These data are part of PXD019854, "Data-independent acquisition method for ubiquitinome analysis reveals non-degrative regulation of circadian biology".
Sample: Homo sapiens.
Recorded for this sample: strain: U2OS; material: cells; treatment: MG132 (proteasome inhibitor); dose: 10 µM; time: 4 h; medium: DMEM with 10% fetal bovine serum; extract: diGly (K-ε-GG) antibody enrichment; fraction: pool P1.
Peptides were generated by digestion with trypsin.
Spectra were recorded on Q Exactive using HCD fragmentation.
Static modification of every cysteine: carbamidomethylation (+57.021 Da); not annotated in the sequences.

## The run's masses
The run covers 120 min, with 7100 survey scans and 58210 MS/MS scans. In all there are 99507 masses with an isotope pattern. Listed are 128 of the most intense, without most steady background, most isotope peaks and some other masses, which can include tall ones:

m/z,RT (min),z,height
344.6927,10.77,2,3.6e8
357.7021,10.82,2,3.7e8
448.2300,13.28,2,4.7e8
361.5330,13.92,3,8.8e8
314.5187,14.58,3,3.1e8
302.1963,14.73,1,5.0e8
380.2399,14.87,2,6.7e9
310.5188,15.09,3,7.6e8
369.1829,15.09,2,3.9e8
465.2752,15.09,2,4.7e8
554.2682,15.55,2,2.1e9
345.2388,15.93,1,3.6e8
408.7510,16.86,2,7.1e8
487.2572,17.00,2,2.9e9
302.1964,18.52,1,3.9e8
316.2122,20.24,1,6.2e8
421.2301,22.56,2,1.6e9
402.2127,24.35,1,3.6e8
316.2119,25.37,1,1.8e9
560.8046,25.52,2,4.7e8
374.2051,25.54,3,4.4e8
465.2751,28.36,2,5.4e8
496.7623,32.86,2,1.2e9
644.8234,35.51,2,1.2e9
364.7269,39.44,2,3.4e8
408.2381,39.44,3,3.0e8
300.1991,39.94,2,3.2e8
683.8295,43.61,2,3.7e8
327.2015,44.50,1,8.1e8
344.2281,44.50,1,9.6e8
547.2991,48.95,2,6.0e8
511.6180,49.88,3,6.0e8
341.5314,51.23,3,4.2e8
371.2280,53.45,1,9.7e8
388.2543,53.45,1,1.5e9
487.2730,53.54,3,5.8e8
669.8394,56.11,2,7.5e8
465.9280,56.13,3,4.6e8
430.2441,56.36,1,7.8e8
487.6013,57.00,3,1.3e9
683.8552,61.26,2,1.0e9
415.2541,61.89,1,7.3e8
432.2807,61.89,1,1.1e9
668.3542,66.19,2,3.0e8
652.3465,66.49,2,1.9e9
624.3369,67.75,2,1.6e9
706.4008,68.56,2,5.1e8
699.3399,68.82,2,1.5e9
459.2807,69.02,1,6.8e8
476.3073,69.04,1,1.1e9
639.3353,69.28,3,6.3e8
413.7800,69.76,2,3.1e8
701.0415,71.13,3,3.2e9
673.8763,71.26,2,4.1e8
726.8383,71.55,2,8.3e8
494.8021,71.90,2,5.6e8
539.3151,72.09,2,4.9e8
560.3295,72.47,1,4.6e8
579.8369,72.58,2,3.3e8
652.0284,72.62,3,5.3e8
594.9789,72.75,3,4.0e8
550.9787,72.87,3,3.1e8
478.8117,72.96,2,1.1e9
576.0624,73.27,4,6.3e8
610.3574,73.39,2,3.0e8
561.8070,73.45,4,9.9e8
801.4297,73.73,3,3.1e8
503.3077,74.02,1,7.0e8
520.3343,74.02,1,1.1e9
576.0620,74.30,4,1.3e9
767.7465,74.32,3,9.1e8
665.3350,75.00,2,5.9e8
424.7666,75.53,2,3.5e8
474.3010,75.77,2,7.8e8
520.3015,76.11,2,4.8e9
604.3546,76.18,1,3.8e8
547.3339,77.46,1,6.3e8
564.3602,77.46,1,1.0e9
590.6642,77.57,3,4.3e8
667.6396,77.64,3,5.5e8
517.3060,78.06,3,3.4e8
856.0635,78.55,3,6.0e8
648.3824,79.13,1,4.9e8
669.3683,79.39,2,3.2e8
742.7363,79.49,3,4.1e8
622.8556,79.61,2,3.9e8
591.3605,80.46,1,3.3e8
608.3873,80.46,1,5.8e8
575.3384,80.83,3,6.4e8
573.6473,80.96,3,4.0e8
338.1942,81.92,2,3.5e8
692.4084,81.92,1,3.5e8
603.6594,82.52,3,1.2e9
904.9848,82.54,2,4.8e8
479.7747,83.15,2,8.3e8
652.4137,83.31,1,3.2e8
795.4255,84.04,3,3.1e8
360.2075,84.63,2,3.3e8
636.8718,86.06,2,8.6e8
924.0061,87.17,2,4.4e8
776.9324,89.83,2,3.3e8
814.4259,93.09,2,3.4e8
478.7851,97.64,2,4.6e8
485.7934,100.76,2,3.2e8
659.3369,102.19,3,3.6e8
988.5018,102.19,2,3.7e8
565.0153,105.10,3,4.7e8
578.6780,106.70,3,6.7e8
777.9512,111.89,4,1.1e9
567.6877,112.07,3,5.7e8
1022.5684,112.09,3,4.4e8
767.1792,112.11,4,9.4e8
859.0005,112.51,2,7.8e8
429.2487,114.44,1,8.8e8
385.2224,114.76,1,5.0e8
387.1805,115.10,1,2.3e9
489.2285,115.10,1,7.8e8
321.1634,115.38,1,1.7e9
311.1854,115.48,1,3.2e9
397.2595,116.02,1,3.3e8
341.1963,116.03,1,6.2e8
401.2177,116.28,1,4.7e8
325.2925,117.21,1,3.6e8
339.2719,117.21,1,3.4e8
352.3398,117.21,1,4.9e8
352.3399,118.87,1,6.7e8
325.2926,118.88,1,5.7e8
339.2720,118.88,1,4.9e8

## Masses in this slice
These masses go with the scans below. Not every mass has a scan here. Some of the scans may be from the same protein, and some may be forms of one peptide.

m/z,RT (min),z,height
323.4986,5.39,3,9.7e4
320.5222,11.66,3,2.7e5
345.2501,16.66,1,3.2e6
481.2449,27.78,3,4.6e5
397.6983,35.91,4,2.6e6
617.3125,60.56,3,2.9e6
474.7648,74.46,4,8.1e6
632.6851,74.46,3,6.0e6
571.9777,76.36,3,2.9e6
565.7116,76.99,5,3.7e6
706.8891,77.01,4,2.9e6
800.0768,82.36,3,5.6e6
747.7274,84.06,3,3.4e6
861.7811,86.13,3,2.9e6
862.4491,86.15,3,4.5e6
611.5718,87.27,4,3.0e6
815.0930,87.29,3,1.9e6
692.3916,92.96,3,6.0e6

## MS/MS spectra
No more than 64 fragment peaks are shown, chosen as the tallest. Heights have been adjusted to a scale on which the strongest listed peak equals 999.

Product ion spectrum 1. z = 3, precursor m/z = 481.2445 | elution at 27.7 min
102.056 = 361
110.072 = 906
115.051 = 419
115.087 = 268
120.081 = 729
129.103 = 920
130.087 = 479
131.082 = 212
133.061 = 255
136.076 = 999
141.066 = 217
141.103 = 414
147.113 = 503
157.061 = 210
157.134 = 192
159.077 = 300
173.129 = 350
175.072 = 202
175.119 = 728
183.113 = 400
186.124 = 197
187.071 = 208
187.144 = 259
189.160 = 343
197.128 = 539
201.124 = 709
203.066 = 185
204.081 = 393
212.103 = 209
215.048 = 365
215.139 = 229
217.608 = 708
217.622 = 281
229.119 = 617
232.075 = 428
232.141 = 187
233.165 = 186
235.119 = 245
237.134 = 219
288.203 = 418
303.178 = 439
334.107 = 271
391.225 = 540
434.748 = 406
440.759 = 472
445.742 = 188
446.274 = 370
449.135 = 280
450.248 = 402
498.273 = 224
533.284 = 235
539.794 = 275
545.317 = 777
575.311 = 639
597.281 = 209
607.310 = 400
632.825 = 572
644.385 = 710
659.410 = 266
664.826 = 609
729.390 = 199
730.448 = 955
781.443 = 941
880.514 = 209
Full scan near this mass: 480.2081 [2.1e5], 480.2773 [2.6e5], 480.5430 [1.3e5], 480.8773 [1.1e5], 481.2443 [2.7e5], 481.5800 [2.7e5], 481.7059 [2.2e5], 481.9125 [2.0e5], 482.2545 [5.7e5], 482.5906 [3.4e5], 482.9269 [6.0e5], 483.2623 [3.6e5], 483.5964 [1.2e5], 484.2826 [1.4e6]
Best candidate: IDAM(ox)DVHVK(gg)AGR (99%)
Source protein: Prolow-density lipoprotein receptor-related protein 1 (LRP1, Q07954)
Peak annotations: 110.072 Imm-H, 175.119 y1, 201.124 a2, 229.119 b2, 232.141 y2, 303.178 y3, 334.107 int. DAM(ox), 391.225 y6++, 440.759 y7++, 449.135 int. DAM(ox)D, 498.273 y8++, 545.317 y4, 575.311 y10-CH4SO++, 597.281 b10-NH3++, 607.310 y10++, 632.825 y11-CH4SO++, 644.385 y5, 664.826 y11++, 781.443 y6, 880.514 y7

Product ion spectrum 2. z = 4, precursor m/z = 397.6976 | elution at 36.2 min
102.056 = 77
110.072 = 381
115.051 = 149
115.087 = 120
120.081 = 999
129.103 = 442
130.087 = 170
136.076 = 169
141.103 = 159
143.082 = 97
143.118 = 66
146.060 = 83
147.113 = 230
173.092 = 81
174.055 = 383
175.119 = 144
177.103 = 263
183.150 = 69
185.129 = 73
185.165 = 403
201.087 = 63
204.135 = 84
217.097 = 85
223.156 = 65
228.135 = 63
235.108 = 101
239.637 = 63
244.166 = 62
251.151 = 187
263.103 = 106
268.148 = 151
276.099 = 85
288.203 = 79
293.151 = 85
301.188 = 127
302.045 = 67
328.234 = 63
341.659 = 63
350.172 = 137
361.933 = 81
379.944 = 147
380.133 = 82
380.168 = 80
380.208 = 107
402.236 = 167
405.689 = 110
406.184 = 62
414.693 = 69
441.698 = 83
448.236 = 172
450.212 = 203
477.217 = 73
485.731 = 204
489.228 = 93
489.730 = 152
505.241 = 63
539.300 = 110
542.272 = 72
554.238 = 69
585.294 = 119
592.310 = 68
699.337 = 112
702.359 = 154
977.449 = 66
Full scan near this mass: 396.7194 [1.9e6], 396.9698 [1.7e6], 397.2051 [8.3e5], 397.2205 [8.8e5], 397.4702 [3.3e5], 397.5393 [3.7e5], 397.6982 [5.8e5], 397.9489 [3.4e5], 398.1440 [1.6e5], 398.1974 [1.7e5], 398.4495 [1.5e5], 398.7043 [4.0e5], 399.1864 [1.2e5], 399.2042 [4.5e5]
Best candidate: FDK(gg)LAAENHCLR (99%)
Source protein: Adenylate cyclase type 6 (ADCY6, O43306) (or a close relative)
Peak annotations: 102.056 Imm-E, 110.072 Imm-H, 120.081 Imm-F, 175.119 y1, 235.108 a2, 263.103 b2, 288.203 y2, 293.151 y4++, 341.659 y5-NH3++, 350.172 y5++, 405.689 y6-H2O++, 406.184 y6-NH3++, 414.693 y6++, 441.698 y7-NH3++, 448.236 y3, 450.212 y7++, 477.217 y8-NH3++, 485.731 y8++, 505.241 b3, 542.272 y9++, 585.294 y4, 699.337 y5

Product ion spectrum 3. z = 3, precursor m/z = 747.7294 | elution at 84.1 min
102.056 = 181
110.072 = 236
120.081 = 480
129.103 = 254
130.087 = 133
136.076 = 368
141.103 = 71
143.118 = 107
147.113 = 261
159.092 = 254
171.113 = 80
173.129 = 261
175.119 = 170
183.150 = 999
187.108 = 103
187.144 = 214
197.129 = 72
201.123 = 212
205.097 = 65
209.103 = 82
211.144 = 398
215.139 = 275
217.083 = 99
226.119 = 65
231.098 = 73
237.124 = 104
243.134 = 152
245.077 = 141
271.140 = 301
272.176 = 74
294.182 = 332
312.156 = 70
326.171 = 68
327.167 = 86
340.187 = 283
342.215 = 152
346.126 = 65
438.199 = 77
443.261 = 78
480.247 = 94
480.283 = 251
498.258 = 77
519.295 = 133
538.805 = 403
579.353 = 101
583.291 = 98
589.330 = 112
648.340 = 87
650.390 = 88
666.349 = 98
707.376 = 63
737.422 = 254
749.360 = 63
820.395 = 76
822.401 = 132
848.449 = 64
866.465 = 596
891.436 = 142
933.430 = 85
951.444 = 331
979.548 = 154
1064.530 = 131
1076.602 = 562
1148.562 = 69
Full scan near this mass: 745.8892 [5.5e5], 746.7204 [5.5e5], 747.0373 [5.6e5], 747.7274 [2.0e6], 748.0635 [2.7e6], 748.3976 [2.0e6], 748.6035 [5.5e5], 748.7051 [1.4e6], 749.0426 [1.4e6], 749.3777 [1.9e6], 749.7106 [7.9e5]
Best candidate: VK(gg)TYTDELTPIESAVSVFK (99%)
Source protein: NADH dehydrogenase [ubiquinone] iron-sulfur protein 3, mitochondrial (NDUFS3, O75489)
Peak annotations: 102.056 Imm-E, 120.081 Imm-F, 129.103 y1-H2O, 130.087 y1-NH3, 136.076 Imm-Y, 143.118 int. AV-CO, 147.113 y1, 171.113 int. AV, 183.150 int. PI-CO, 187.108 int. VS, 187.144 int. LT-CO, 197.129 y3++, 211.144 int. PI, 215.139 int. LT, 217.083 int. TD, 243.134 int. EL, 245.077 int. DE, 294.182 y2, 340.187 int. PIE, 342.215 b2, 346.126 int. TDE, 443.261 b3, 480.283 y4, 498.258 int. PIESA, 538.805 y10++, 579.353 y5, 583.291 b9++, 589.330 y11++, 650.390 y6, 707.376 b5, 737.422 y7, 822.401 b6, 848.449 y8-H2O, 866.465 y8, 933.430 b7-H2O, 951.444 b7, 979.548 y9, 1064.530 b8, 1076.602 y10

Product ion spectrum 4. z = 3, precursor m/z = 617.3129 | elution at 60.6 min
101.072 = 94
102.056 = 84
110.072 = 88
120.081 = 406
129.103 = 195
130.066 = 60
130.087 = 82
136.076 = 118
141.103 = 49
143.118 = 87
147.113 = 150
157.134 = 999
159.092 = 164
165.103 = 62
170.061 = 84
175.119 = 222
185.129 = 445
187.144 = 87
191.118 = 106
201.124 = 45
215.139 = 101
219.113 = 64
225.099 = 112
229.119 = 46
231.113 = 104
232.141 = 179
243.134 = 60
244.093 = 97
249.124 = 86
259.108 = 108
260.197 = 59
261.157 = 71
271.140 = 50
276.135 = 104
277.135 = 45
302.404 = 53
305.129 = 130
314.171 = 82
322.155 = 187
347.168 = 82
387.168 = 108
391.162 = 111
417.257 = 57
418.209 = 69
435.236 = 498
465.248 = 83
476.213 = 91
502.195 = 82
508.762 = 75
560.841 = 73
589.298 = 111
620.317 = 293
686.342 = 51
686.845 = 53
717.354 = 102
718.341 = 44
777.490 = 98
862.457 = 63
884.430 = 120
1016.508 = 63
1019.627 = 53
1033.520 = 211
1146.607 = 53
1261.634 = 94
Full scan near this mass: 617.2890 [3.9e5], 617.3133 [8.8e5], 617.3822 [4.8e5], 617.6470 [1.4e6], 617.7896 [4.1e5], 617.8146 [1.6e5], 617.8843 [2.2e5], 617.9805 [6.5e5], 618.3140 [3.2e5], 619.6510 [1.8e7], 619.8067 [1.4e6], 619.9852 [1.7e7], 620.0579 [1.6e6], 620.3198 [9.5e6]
Best candidate: ALEFQDLGNK(gg)GQPYR (99%)
Source protein: Putative methyltransferase NSUN7 (NSUN7, Q8NE18)
Peak annotations: 101.072 Imm-Q, 102.056 Imm-E, 120.081 Imm-F, 136.076 Imm-Y, 157.134 a2, 175.119 y1, 185.129 b2, 201.124 int. DL-CO, 215.139 int. LE-CO, 229.119 int. DL, 243.134 int. LE, 244.093 int. QD, 276.135 int. FQ, 314.171 b3, 391.162 int. FQD, 418.209 y3-NH3, 435.236 y3, 589.298 b5, 620.317 y5, 686.342 y11-H2O++, 686.845 y11-H2O++ 13C, 862.457 y6, 1033.520 y8, 1146.607 y9, 1261.634 y10

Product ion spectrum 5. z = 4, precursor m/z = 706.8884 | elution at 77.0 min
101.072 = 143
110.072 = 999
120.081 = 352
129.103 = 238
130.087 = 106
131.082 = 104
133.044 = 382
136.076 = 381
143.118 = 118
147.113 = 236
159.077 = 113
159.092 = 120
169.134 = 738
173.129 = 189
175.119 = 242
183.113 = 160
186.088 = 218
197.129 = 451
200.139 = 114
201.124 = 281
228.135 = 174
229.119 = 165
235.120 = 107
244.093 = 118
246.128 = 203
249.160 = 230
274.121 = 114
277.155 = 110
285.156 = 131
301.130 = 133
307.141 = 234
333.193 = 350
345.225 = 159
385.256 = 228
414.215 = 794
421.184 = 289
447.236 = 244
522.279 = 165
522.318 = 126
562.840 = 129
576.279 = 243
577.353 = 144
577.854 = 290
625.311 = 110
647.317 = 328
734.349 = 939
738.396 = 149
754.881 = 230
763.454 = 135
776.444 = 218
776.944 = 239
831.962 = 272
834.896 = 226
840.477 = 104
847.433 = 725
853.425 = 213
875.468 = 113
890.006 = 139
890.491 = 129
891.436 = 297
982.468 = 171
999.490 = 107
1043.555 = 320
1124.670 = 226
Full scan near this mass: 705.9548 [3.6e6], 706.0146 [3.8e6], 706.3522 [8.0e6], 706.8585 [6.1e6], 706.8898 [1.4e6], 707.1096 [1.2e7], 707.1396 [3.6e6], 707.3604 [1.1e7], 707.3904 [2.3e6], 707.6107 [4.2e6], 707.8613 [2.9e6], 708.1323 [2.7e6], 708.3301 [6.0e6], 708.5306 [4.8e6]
Best candidate: LDGSFK(gg)NAVVQGLEQPHGLVVHPLR (90%)
Source protein: Prolow-density lipoprotein receptor-related protein 1 (LRP1, Q07954)
Peak annotations: 101.072 Imm-Q, 110.072 Imm-H, 120.081 Imm-F, 175.119 y1, 201.124 a2, 229.119 b2, 285.156 int. NAV, 385.256 y3, 522.318 y4, 562.840 y10++, 776.444 y14++, 776.944 y14++ 13C, 831.962 y15-NH3++, 840.477 y15++, 890.006 y16++, 1124.670 y10

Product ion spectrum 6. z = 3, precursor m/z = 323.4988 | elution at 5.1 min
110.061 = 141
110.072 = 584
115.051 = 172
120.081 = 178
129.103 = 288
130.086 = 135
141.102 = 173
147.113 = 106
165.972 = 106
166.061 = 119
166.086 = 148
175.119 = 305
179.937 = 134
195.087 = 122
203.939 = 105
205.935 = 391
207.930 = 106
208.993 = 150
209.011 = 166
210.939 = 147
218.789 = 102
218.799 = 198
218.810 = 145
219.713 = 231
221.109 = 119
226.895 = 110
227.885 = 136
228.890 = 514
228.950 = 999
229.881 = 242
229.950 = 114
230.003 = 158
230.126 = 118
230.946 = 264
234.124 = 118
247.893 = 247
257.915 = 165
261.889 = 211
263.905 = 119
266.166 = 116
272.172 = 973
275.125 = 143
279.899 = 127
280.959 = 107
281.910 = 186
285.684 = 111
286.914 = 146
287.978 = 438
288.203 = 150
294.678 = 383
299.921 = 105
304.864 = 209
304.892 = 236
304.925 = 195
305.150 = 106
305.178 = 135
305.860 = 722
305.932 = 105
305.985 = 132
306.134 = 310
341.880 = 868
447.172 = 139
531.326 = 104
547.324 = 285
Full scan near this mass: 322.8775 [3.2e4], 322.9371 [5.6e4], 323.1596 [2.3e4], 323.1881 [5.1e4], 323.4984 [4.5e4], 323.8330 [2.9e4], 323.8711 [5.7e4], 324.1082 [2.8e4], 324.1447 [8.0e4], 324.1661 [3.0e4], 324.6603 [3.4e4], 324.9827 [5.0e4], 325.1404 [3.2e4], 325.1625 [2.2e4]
Best candidate: no peptide assigned

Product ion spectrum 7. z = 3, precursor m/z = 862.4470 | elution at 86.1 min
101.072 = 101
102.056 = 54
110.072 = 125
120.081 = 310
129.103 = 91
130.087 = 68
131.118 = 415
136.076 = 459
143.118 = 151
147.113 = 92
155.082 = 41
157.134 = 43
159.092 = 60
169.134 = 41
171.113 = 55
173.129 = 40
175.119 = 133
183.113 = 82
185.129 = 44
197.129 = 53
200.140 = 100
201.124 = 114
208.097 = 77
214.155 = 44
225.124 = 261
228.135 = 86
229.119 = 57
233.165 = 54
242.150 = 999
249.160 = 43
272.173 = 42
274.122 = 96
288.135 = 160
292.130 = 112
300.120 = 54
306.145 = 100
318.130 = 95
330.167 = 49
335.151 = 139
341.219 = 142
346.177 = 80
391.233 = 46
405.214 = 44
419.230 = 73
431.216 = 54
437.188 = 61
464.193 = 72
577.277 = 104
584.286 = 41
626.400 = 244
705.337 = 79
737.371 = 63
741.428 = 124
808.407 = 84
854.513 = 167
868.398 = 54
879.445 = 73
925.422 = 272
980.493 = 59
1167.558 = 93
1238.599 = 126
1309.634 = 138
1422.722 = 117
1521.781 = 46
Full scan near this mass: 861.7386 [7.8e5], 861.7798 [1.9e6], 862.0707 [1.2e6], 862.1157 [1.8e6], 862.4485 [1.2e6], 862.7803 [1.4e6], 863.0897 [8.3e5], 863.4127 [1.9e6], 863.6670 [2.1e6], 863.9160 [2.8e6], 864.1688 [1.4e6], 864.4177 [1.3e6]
Best candidate: IQVTTDLYQVLAAK(gg)GYQLECR picked at isotope +2 (95%); else IQVTTDLYQ(deam)VLAAK(gg)GYQLECR picked at isotope +1 (5%)
Source protein: Adenylate cyclase type 6 (ADCY6, O43306)
Peak annotations for the first candidate: 101.072 Imm-Q, 102.056 Imm-E, 136.076 Imm-Y, 157.134 int. LA-CO, 173.129 int. VT-CO, 175.119 y1, 183.113 int. VT-H2O, 185.129 int. LA, 200.140 int. QV-CO, 201.124 int. VT, 214.155 a2, 225.124 b2-NH3, 228.135 int. QV, 229.119 int. DL, 242.150 b2, 292.130 int. YQ, 300.120 int. TTD-H2O, 318.130 int. TTD, 330.167 int. TDL, 335.151 y2, 341.219 b3, 405.214 int. LYQ, 431.216 int. TTDL, 464.193 y3, 577.277 y4, 584.286 y8++, 705.337 y5, 868.398 y6, 925.422 y7, 1167.558 y8, 1238.599 y9, 1309.634 y10, 1422.722 y11, 1521.781 y12

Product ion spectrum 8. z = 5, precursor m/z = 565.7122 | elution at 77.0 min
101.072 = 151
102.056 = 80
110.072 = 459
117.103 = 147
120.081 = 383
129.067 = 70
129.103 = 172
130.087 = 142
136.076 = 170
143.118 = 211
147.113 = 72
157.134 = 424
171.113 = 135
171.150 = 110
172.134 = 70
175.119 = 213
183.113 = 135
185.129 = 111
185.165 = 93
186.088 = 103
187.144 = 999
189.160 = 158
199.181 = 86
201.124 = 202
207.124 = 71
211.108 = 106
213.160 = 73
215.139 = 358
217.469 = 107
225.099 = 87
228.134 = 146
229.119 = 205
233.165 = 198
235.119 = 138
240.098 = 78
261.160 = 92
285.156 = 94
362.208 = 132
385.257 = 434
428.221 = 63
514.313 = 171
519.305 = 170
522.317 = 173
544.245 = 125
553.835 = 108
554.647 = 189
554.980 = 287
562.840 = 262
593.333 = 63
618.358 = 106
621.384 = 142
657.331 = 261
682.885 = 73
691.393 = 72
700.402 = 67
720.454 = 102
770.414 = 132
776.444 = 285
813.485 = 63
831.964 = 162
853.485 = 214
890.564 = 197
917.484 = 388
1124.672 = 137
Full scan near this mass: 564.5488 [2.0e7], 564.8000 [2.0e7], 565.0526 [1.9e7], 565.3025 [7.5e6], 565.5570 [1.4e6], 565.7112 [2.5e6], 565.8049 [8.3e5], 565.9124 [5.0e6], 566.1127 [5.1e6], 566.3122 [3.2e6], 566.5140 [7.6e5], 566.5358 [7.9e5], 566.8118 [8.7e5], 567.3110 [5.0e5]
Same neutral mass as scan 5, at another charge and at about the same time. Shared peaks include scan 5's b2, y1, y3, y4, y10, y10++ and y14++.
Best candidate: LDGSFK(gg)NAVVQGLEQPHGLVVHPLR (90%)
Source protein: Prolow-density lipoprotein receptor-related protein 1 (LRP1, Q07954)
Peak annotations: 101.072 Imm-Q, 102.056 Imm-E, 110.072 Imm-H, 120.081 Imm-F, 175.119 y1, 201.124 a2, 211.108 b2-H2O, 229.119 b2, 285.156 int. NAV, 385.257 y3, 514.313 y9++, 522.317 y4, 562.840 y10++, 618.358 y11-NH3++, 621.384 y5, 657.331 b12-NH3++, 691.393 y12++, 720.454 y6, 776.444 y14++, 831.964 y15-NH3++, 890.564 y8, 1124.672 y10
Probable co-eluting peptide: TIFIISM(ox)YK, charge 2, m/z 566.31; its peaks: 147.113 y1, 215.139 b2, 362.208 b3, 544.245 y4, 770.414 y6, 917.484 y7

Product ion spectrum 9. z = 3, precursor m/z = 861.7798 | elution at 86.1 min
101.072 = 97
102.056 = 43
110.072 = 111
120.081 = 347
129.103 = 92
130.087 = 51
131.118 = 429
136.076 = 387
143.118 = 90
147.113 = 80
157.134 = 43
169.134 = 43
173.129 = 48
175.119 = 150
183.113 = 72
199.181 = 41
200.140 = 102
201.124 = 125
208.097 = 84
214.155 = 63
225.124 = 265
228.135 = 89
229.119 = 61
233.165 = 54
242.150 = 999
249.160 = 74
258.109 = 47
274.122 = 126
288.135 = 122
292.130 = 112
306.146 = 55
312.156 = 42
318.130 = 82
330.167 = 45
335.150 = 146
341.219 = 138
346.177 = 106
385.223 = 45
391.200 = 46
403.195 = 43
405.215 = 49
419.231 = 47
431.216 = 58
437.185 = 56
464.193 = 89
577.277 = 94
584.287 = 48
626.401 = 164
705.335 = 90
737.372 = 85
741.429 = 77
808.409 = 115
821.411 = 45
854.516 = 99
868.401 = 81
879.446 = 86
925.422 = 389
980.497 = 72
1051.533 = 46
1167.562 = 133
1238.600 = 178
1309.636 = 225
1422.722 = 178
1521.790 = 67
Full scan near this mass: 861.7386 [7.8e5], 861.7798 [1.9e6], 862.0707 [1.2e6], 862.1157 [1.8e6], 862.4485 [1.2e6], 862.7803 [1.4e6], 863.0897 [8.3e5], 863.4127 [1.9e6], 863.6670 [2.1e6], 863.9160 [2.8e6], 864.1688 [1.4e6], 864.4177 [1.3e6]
Best candidate: IQVTTDLYQVLAAK(gg)GYQLECR (99%)
Source protein: Adenylate cyclase type 6 (ADCY6, O43306)
Peak annotations: 101.072 Imm-Q, 102.056 Imm-E, 136.076 Imm-Y, 173.129 int. VT-CO, 175.119 y1, 183.113 int. VT-H2O, 200.140 int. QV-CO, 201.124 int. VT, 214.155 a2, 225.124 b2-NH3, 228.135 int. QV, 229.119 int. DL, 242.150 b2, 292.130 int. YQ, 312.156 int. TDL-H2O, 318.130 int. TTD, 330.167 int. TDL, 335.150 y2, 341.219 b3, 385.223 int. AAK(gg), 391.200 int. YQV, 405.215 int. LYQ, 431.216 int. TTDL, 464.193 y3, 577.277 y4, 584.287 y8++, 705.335 y5, 868.401 y6, 925.422 y7, 1167.562 y8, 1238.600 y9, 1309.636 y10, 1422.722 y11, 1521.790 y12

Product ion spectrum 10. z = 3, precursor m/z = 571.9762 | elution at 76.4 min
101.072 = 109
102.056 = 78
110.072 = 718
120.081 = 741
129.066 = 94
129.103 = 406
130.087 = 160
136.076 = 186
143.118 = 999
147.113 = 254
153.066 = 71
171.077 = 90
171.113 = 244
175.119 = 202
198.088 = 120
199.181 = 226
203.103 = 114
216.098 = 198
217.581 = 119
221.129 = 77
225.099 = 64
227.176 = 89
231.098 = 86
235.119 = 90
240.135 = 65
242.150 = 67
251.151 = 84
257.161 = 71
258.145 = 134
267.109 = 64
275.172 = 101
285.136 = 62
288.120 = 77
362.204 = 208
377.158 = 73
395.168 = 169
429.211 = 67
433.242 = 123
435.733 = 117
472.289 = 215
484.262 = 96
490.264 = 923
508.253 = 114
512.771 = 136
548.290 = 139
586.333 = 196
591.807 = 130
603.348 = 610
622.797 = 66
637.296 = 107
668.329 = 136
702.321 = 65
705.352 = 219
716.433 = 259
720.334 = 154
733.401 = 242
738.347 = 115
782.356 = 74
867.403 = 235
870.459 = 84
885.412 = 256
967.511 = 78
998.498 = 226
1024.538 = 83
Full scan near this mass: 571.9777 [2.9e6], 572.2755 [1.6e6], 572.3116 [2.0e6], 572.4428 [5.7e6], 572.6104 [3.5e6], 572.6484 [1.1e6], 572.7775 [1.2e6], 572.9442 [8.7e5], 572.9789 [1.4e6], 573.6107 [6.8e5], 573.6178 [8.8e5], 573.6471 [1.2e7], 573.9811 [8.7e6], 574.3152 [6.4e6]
Best candidate: EQHIETFLILGASQK (99%)
Source protein: Adenylate cyclase type 6 (ADCY6, O43306)
Peak annotations: 101.072 Imm-Q, 102.056 a1, 110.072 Imm-H, 120.081 Imm-F, 129.066 int. GA, 129.103 y1-H2O, 130.087 y1-NH3, 143.118 int. LG-CO, 147.113 y1, 171.113 int. LG, 198.088 b3++, 199.181 int. LI-CO, 203.103 int. ET-CO, 216.098 int. SQ, 227.176 int. LI, 231.098 int. ET, 242.150 int. LGA, 251.151 int. HI, 257.161 y2-H2O, 258.145 y2-NH3, 275.172 y2, 362.204 y3, 377.158 b3-H2O, 395.168 b3, 433.242 y4, 490.264 y5, 508.253 b4, 603.348 y6, 637.296 b5, 716.433 y7, 720.334 b6-H2O, 738.347 b6, 867.403 b7-H2O, 885.412 b7, 998.498 b8

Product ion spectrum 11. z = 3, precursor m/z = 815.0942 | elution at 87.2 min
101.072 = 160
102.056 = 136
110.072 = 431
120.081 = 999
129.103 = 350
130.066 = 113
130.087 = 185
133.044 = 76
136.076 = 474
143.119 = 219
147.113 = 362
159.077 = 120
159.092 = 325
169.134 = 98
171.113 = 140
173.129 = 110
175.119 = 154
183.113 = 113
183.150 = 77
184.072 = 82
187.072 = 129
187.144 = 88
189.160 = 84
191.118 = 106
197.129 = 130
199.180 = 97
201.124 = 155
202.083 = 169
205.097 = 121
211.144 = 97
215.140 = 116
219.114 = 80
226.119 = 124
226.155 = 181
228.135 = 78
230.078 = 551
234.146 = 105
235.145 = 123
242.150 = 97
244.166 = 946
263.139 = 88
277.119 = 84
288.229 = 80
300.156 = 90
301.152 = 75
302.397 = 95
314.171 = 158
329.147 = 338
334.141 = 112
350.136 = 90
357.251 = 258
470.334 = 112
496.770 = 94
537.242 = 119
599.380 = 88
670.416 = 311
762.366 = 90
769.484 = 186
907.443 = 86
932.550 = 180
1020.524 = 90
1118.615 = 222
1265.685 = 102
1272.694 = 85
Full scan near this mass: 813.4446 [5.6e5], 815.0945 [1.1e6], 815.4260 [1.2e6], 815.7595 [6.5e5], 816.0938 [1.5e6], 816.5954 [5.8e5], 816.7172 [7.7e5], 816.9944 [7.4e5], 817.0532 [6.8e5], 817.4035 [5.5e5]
Best candidate: NDVAHK(gg)QLSAFGEYVAEILPK (99%)
Source protein: NADH dehydrogenase [ubiquinone] iron-sulfur protein 3, mitochondrial (NDUFS3, O75489)
Peak annotations: 101.072 Imm-Q, 102.056 Imm-E, 110.072 Imm-H, 120.081 Imm-F, 129.103 y1-H2O, 130.087 y1-NH3, 136.076 Imm-Y, 143.119 int. VA-CO, 147.113 y1, 159.077 int. SA, 171.113 int. VA, 173.129 int. LS-CO, 183.113 int. LS-H2O, 183.150 int. LP-CO, 187.072 int. GE, 191.118 int. AF-CO, 201.124 int. LS, 202.083 a2, 205.097 int. FG, 211.144 int. LP, 219.114 int. AF, 226.155 y2-H2O, 230.078 b2, 235.145 int. YV-CO, 242.150 int. QL, 244.166 y2, 263.139 int. YV, 300.156 int. VAE, 301.152 a3, 314.171 int. AEI, 329.147 b3, 334.141 int. FGE, 350.136 int. GEY, 357.251 y3, 470.334 y4, 537.242 b5, 599.380 y5, 670.416 y6, 769.484 y7, 907.443 b7, 932.550 y8, 1020.524 b8, 1118.615 y10, 1265.685 y11

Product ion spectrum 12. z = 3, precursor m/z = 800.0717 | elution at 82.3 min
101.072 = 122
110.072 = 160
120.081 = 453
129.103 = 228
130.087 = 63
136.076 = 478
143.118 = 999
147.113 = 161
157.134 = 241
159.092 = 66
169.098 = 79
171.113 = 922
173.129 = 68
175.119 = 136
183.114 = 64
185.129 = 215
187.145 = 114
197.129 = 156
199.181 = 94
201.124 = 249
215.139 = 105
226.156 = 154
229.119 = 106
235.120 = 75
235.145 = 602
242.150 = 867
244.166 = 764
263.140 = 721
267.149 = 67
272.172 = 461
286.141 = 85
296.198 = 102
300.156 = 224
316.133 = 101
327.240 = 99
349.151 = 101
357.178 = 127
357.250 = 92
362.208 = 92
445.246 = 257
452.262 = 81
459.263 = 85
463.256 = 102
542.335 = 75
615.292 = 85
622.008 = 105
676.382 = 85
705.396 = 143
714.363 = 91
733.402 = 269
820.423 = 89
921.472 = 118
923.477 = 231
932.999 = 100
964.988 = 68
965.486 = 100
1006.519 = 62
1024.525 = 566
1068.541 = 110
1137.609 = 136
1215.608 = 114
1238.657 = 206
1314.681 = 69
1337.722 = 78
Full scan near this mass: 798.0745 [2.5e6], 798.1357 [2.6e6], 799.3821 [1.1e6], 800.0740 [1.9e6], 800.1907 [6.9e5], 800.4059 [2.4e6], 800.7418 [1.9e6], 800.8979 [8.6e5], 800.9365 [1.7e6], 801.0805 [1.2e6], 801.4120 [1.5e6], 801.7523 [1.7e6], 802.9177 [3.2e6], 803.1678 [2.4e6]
Best candidate: GIALDPAM(ox)GK(gg)VFFTDYGQIPK (90%)
Source protein: Prolow-density lipoprotein receptor-related protein 1 (LRP1, Q07954)
Peak annotations: 101.072 Imm-Q, 120.081 Imm-F, 129.103 y1-H2O, 130.087 y1-NH3, 136.076 Imm-Y, 143.118 a2, 147.113 y1, 157.134 int. IA-CO, 169.098 int. PA, 171.113 b2, 185.129 int. IA, 201.124 int. LD-CO, 226.156 y2-H2O, 229.119 int. LD, 242.150 b3, 244.166 y2, 300.156 int. ALD, 316.133 int. PAM(ox), 349.151 int. YGQ, 357.250 y3, 542.335 y5, 615.292 int. PAM(ox)GK(gg), 705.396 y6, 714.363 int. PAM(ox)GK(gg)V, 820.423 y7, 921.472 y8, 964.988 y16++, 965.486 y16++ 13C, 1068.541 y9, 1215.608 y10, 1314.681 y11

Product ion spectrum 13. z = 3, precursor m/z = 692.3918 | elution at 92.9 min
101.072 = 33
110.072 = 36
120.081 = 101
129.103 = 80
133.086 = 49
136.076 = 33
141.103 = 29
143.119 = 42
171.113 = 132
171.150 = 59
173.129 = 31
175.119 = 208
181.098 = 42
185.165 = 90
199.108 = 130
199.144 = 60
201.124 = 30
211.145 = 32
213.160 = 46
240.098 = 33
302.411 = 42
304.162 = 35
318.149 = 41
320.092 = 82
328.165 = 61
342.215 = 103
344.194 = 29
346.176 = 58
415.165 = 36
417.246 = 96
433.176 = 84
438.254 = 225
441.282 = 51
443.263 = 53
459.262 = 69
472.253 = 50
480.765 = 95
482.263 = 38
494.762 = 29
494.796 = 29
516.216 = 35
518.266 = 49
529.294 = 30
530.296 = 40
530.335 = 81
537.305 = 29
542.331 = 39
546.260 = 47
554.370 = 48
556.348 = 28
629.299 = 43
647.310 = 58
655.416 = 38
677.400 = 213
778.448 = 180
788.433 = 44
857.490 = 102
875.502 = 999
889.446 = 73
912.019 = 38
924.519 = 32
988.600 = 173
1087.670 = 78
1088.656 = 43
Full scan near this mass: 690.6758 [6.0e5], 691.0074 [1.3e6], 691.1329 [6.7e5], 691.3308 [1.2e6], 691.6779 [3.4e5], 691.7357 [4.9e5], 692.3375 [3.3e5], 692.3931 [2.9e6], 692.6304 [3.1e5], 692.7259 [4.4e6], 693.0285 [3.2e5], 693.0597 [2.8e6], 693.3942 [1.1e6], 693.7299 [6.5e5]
Best candidate: LGM(ox)DLTK(gg)VVLPTFILER (99%)
Source protein: Oxysterol-binding protein-related protein 9 (OSBPL9, Q96SU4)
Peak annotations: 120.081 Imm-F, 143.119 a2, 171.113 b2, 171.150 int. VV-CO, 175.119 y1, 181.098 int. PT-H2O, 185.165 int. VL-CO, 199.108 int. PT, 199.144 int. VV, 211.145 int. LP, 213.160 int. VL, 304.162 y2, 318.149 b3, 320.092 int. GM(ox)D, 328.165 int. PTF-H2O, 342.215 int. K(gg)V, 344.194 int. TK(gg), 346.176 int. PTF, 415.165 b4-H2O, 417.246 y3, 433.176 b4, 438.254 y7++, 441.282 int. K(gg)VV, 443.263 int. TK(gg)V, 459.262 int. LPTF, 482.263 b5-CH4SO, 494.762 b8++, 494.796 y8++, 518.266 a5, 530.335 y4, 542.331 int. TK(gg)VV, 546.260 b5, 554.370 int. K(gg)VVL, 556.348 int. LTK(gg)V, 629.299 b6-H2O, 647.310 b6, 677.400 y5, 778.448 y6, 857.490 y7-H2O, 875.502 y7, 889.446 b7, 924.519 b8-CH4SO

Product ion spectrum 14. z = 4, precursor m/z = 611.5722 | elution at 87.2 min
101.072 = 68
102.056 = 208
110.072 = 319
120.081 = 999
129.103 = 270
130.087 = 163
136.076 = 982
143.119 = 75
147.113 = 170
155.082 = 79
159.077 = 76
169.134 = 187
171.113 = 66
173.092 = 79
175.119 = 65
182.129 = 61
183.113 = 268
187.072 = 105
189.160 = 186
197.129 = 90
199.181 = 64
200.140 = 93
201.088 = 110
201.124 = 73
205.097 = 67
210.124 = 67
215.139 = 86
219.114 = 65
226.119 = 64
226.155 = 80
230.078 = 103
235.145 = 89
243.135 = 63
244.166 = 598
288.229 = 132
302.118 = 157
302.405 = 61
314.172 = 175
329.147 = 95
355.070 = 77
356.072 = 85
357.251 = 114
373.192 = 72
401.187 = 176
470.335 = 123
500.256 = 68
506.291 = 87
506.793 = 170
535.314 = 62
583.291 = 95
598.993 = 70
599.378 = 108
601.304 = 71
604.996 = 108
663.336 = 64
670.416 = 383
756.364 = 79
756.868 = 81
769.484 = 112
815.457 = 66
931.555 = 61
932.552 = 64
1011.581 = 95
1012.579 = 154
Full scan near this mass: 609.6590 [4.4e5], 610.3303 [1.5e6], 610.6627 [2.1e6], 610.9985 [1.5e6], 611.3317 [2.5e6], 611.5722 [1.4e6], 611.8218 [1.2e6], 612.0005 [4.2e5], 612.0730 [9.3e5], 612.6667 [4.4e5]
Same neutral mass as scan 11, in a different charge state and at about the same time. Shared peaks include scan 11's y1, y2, y3, y4, y5, y6, y7 and y8.
Best candidate: NDVAHK(gg)QLSAFGEYVAEILPK (99%)
Source protein: NADH dehydrogenase [ubiquinone] iron-sulfur protein 3, mitochondrial (NDUFS3, O75489)
Peak annotations: 101.072 Imm-Q, 102.056 Imm-E, 110.072 Imm-H, 120.081 Imm-F, 129.103 y1-H2O, 130.087 y1-NH3, 136.076 Imm-Y, 143.119 int. VA-CO, 147.113 y1, 159.077 int. SA, 171.113 int. VA, 173.092 int. AE-CO, 183.113 int. LS-H2O, 187.072 int. GE, 201.088 int. AE, 201.124 int. LS, 205.097 int. FG, 215.139 int. EI-CO, 219.114 int. AF, 226.155 y2-H2O, 230.078 b2, 243.135 int. EI, 244.166 y2, 314.172 int. AEI, 329.147 b3, 357.251 y3, 470.335 y4, 599.378 y5, 663.336 b11++, 670.416 y6, 756.364 b13++, 756.868 b13++ 13C, 769.484 y7, 932.552 y8

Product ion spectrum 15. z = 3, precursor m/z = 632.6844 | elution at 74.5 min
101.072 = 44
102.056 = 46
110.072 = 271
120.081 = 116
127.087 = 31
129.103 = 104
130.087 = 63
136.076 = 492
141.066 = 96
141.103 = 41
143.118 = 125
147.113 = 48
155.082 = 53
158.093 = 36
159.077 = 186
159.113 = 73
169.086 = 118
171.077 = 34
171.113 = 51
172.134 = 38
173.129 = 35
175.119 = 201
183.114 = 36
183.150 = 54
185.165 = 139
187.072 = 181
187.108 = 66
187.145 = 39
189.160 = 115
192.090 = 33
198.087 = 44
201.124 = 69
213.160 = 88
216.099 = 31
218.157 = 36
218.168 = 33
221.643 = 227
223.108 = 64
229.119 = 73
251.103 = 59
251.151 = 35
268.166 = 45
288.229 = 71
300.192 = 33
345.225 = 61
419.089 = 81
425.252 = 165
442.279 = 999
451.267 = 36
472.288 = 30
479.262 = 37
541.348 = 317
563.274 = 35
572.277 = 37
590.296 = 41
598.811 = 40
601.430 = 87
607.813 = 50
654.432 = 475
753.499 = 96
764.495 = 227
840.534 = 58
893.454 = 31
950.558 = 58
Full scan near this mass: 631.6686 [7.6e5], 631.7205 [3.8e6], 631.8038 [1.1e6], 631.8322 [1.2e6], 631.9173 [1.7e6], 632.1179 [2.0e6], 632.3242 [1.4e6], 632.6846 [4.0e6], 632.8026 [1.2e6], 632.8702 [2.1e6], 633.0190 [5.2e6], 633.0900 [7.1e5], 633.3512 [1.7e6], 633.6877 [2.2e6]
Best candidate: IDLHK(gg)GDYSVLVPGLR (99%)
Source protein: Prolow-density lipoprotein receptor-related protein 1 (LRP1, Q07954)
Peak annotations: 110.072 Imm-H, 127.087 int. PG-CO, 136.076 Imm-Y, 143.118 int. GL-CO, 155.082 int. PG, 158.093 y1-NH3, 159.113 int. SV-CO, 171.113 int. GL, 175.119 y1, 185.165 int. VL-CO, 187.108 int. SV, 201.124 a2, 213.160 int. VL, 221.643 y4++, 223.108 int. YS-CO, 229.119 b2, 251.103 int. YS, 251.151 int. LH, 268.166 int. PGL, 300.192 int. SVL, 345.225 y3, 425.252 y4-NH3, 442.279 y4, 451.267 a4, 479.262 b4, 541.348 y5, 563.274 b9-H2O++, 572.277 b9++, 654.432 y6, 753.499 y7, 840.534 y8, 893.454 b7

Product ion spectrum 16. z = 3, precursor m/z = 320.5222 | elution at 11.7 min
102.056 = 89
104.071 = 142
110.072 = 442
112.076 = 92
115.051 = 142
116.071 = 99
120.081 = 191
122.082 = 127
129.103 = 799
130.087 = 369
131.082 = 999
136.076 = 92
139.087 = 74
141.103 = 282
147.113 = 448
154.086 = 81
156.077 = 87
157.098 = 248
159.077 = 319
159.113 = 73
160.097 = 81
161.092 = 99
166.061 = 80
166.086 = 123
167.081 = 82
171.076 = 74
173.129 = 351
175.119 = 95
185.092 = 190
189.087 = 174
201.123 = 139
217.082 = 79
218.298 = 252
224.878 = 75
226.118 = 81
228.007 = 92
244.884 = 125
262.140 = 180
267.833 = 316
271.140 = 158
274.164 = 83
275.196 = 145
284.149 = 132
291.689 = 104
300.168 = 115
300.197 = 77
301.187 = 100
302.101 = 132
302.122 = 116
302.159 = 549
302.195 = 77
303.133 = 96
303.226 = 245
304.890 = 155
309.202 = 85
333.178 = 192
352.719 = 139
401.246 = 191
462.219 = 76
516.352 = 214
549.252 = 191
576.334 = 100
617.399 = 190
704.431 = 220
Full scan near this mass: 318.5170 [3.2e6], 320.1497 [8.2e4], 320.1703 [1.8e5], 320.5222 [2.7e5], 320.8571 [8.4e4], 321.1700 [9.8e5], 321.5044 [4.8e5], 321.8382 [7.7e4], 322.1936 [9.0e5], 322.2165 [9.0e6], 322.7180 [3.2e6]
Best candidate: unidentified

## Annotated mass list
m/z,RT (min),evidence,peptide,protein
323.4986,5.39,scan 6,unknown,-
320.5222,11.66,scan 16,unknown,-
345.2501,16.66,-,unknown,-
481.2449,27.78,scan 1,IDAM(ox)DVHVK(gg)AGR,LRP1
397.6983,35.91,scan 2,FDK(gg)LAAENHCLR,ADCY6 (or a close relative)
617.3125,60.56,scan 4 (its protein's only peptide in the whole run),ALEFQDLGNK(gg)GQPYR,NSUN7 (rests on one peptide)
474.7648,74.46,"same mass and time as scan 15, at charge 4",IDLHK(gg)GDYSVLVPGLR,LRP1
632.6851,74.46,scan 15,IDLHK(gg)GDYSVLVPGLR,LRP1
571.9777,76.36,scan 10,EQHIETFLILGASQK,ADCY6
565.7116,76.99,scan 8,LDGSFK(gg)NAVVQGLEQPHGLVVHPLR,LRP1
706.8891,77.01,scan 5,LDGSFK(gg)NAVVQGLEQPHGLVVHPLR,LRP1
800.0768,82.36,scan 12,GIALDPAM(ox)GK(gg)VFFTDYGQIPK,LRP1
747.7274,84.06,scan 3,VK(gg)TYTDELTPIESAVSVFK,NDUFS3
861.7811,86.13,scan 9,IQVTTDLYQVLAAK(gg)GYQLECR,ADCY6
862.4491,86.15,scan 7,IQVTTDLYQVLAAK(gg)GYQLECR picked at isotope +2,ADCY6
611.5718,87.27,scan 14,NDVAHK(gg)QLSAFGEYVAEILPK,NDUFS3
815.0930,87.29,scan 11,NDVAHK(gg)QLSAFGEYVAEILPK,NDUFS3
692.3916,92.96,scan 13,LGM(ox)DLTK(gg)VVLPTFILER,OSBPL9

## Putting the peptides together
- Scans 1, 5, 8, 12 and 15: 4 peptides of Prolow-density lipoprotein receptor-related protein 1 (LRP1, Q07954). These scans cover residues 327-347, 1282-1297, 1689-1713 and 3902-3913 of its 4544 residues.
- Scans 2, 7, 9 and 10: 3 peptides of Adenylate cyclase type 6 (ADCY6, O43306). These scans cover residues 411-422, 544-558 and 1126-1146 of its 1168 residues. 1 of the peptides could also come from a close relative.
- Scans 3, 11 and 14: 2 peptides of NADH dehydrogenase [ubiquinone] iron-sulfur protein 3, mitochondrial (NDUFS3, O75489). These scans cover residues 51-71 and 143-161 of its 264 residues.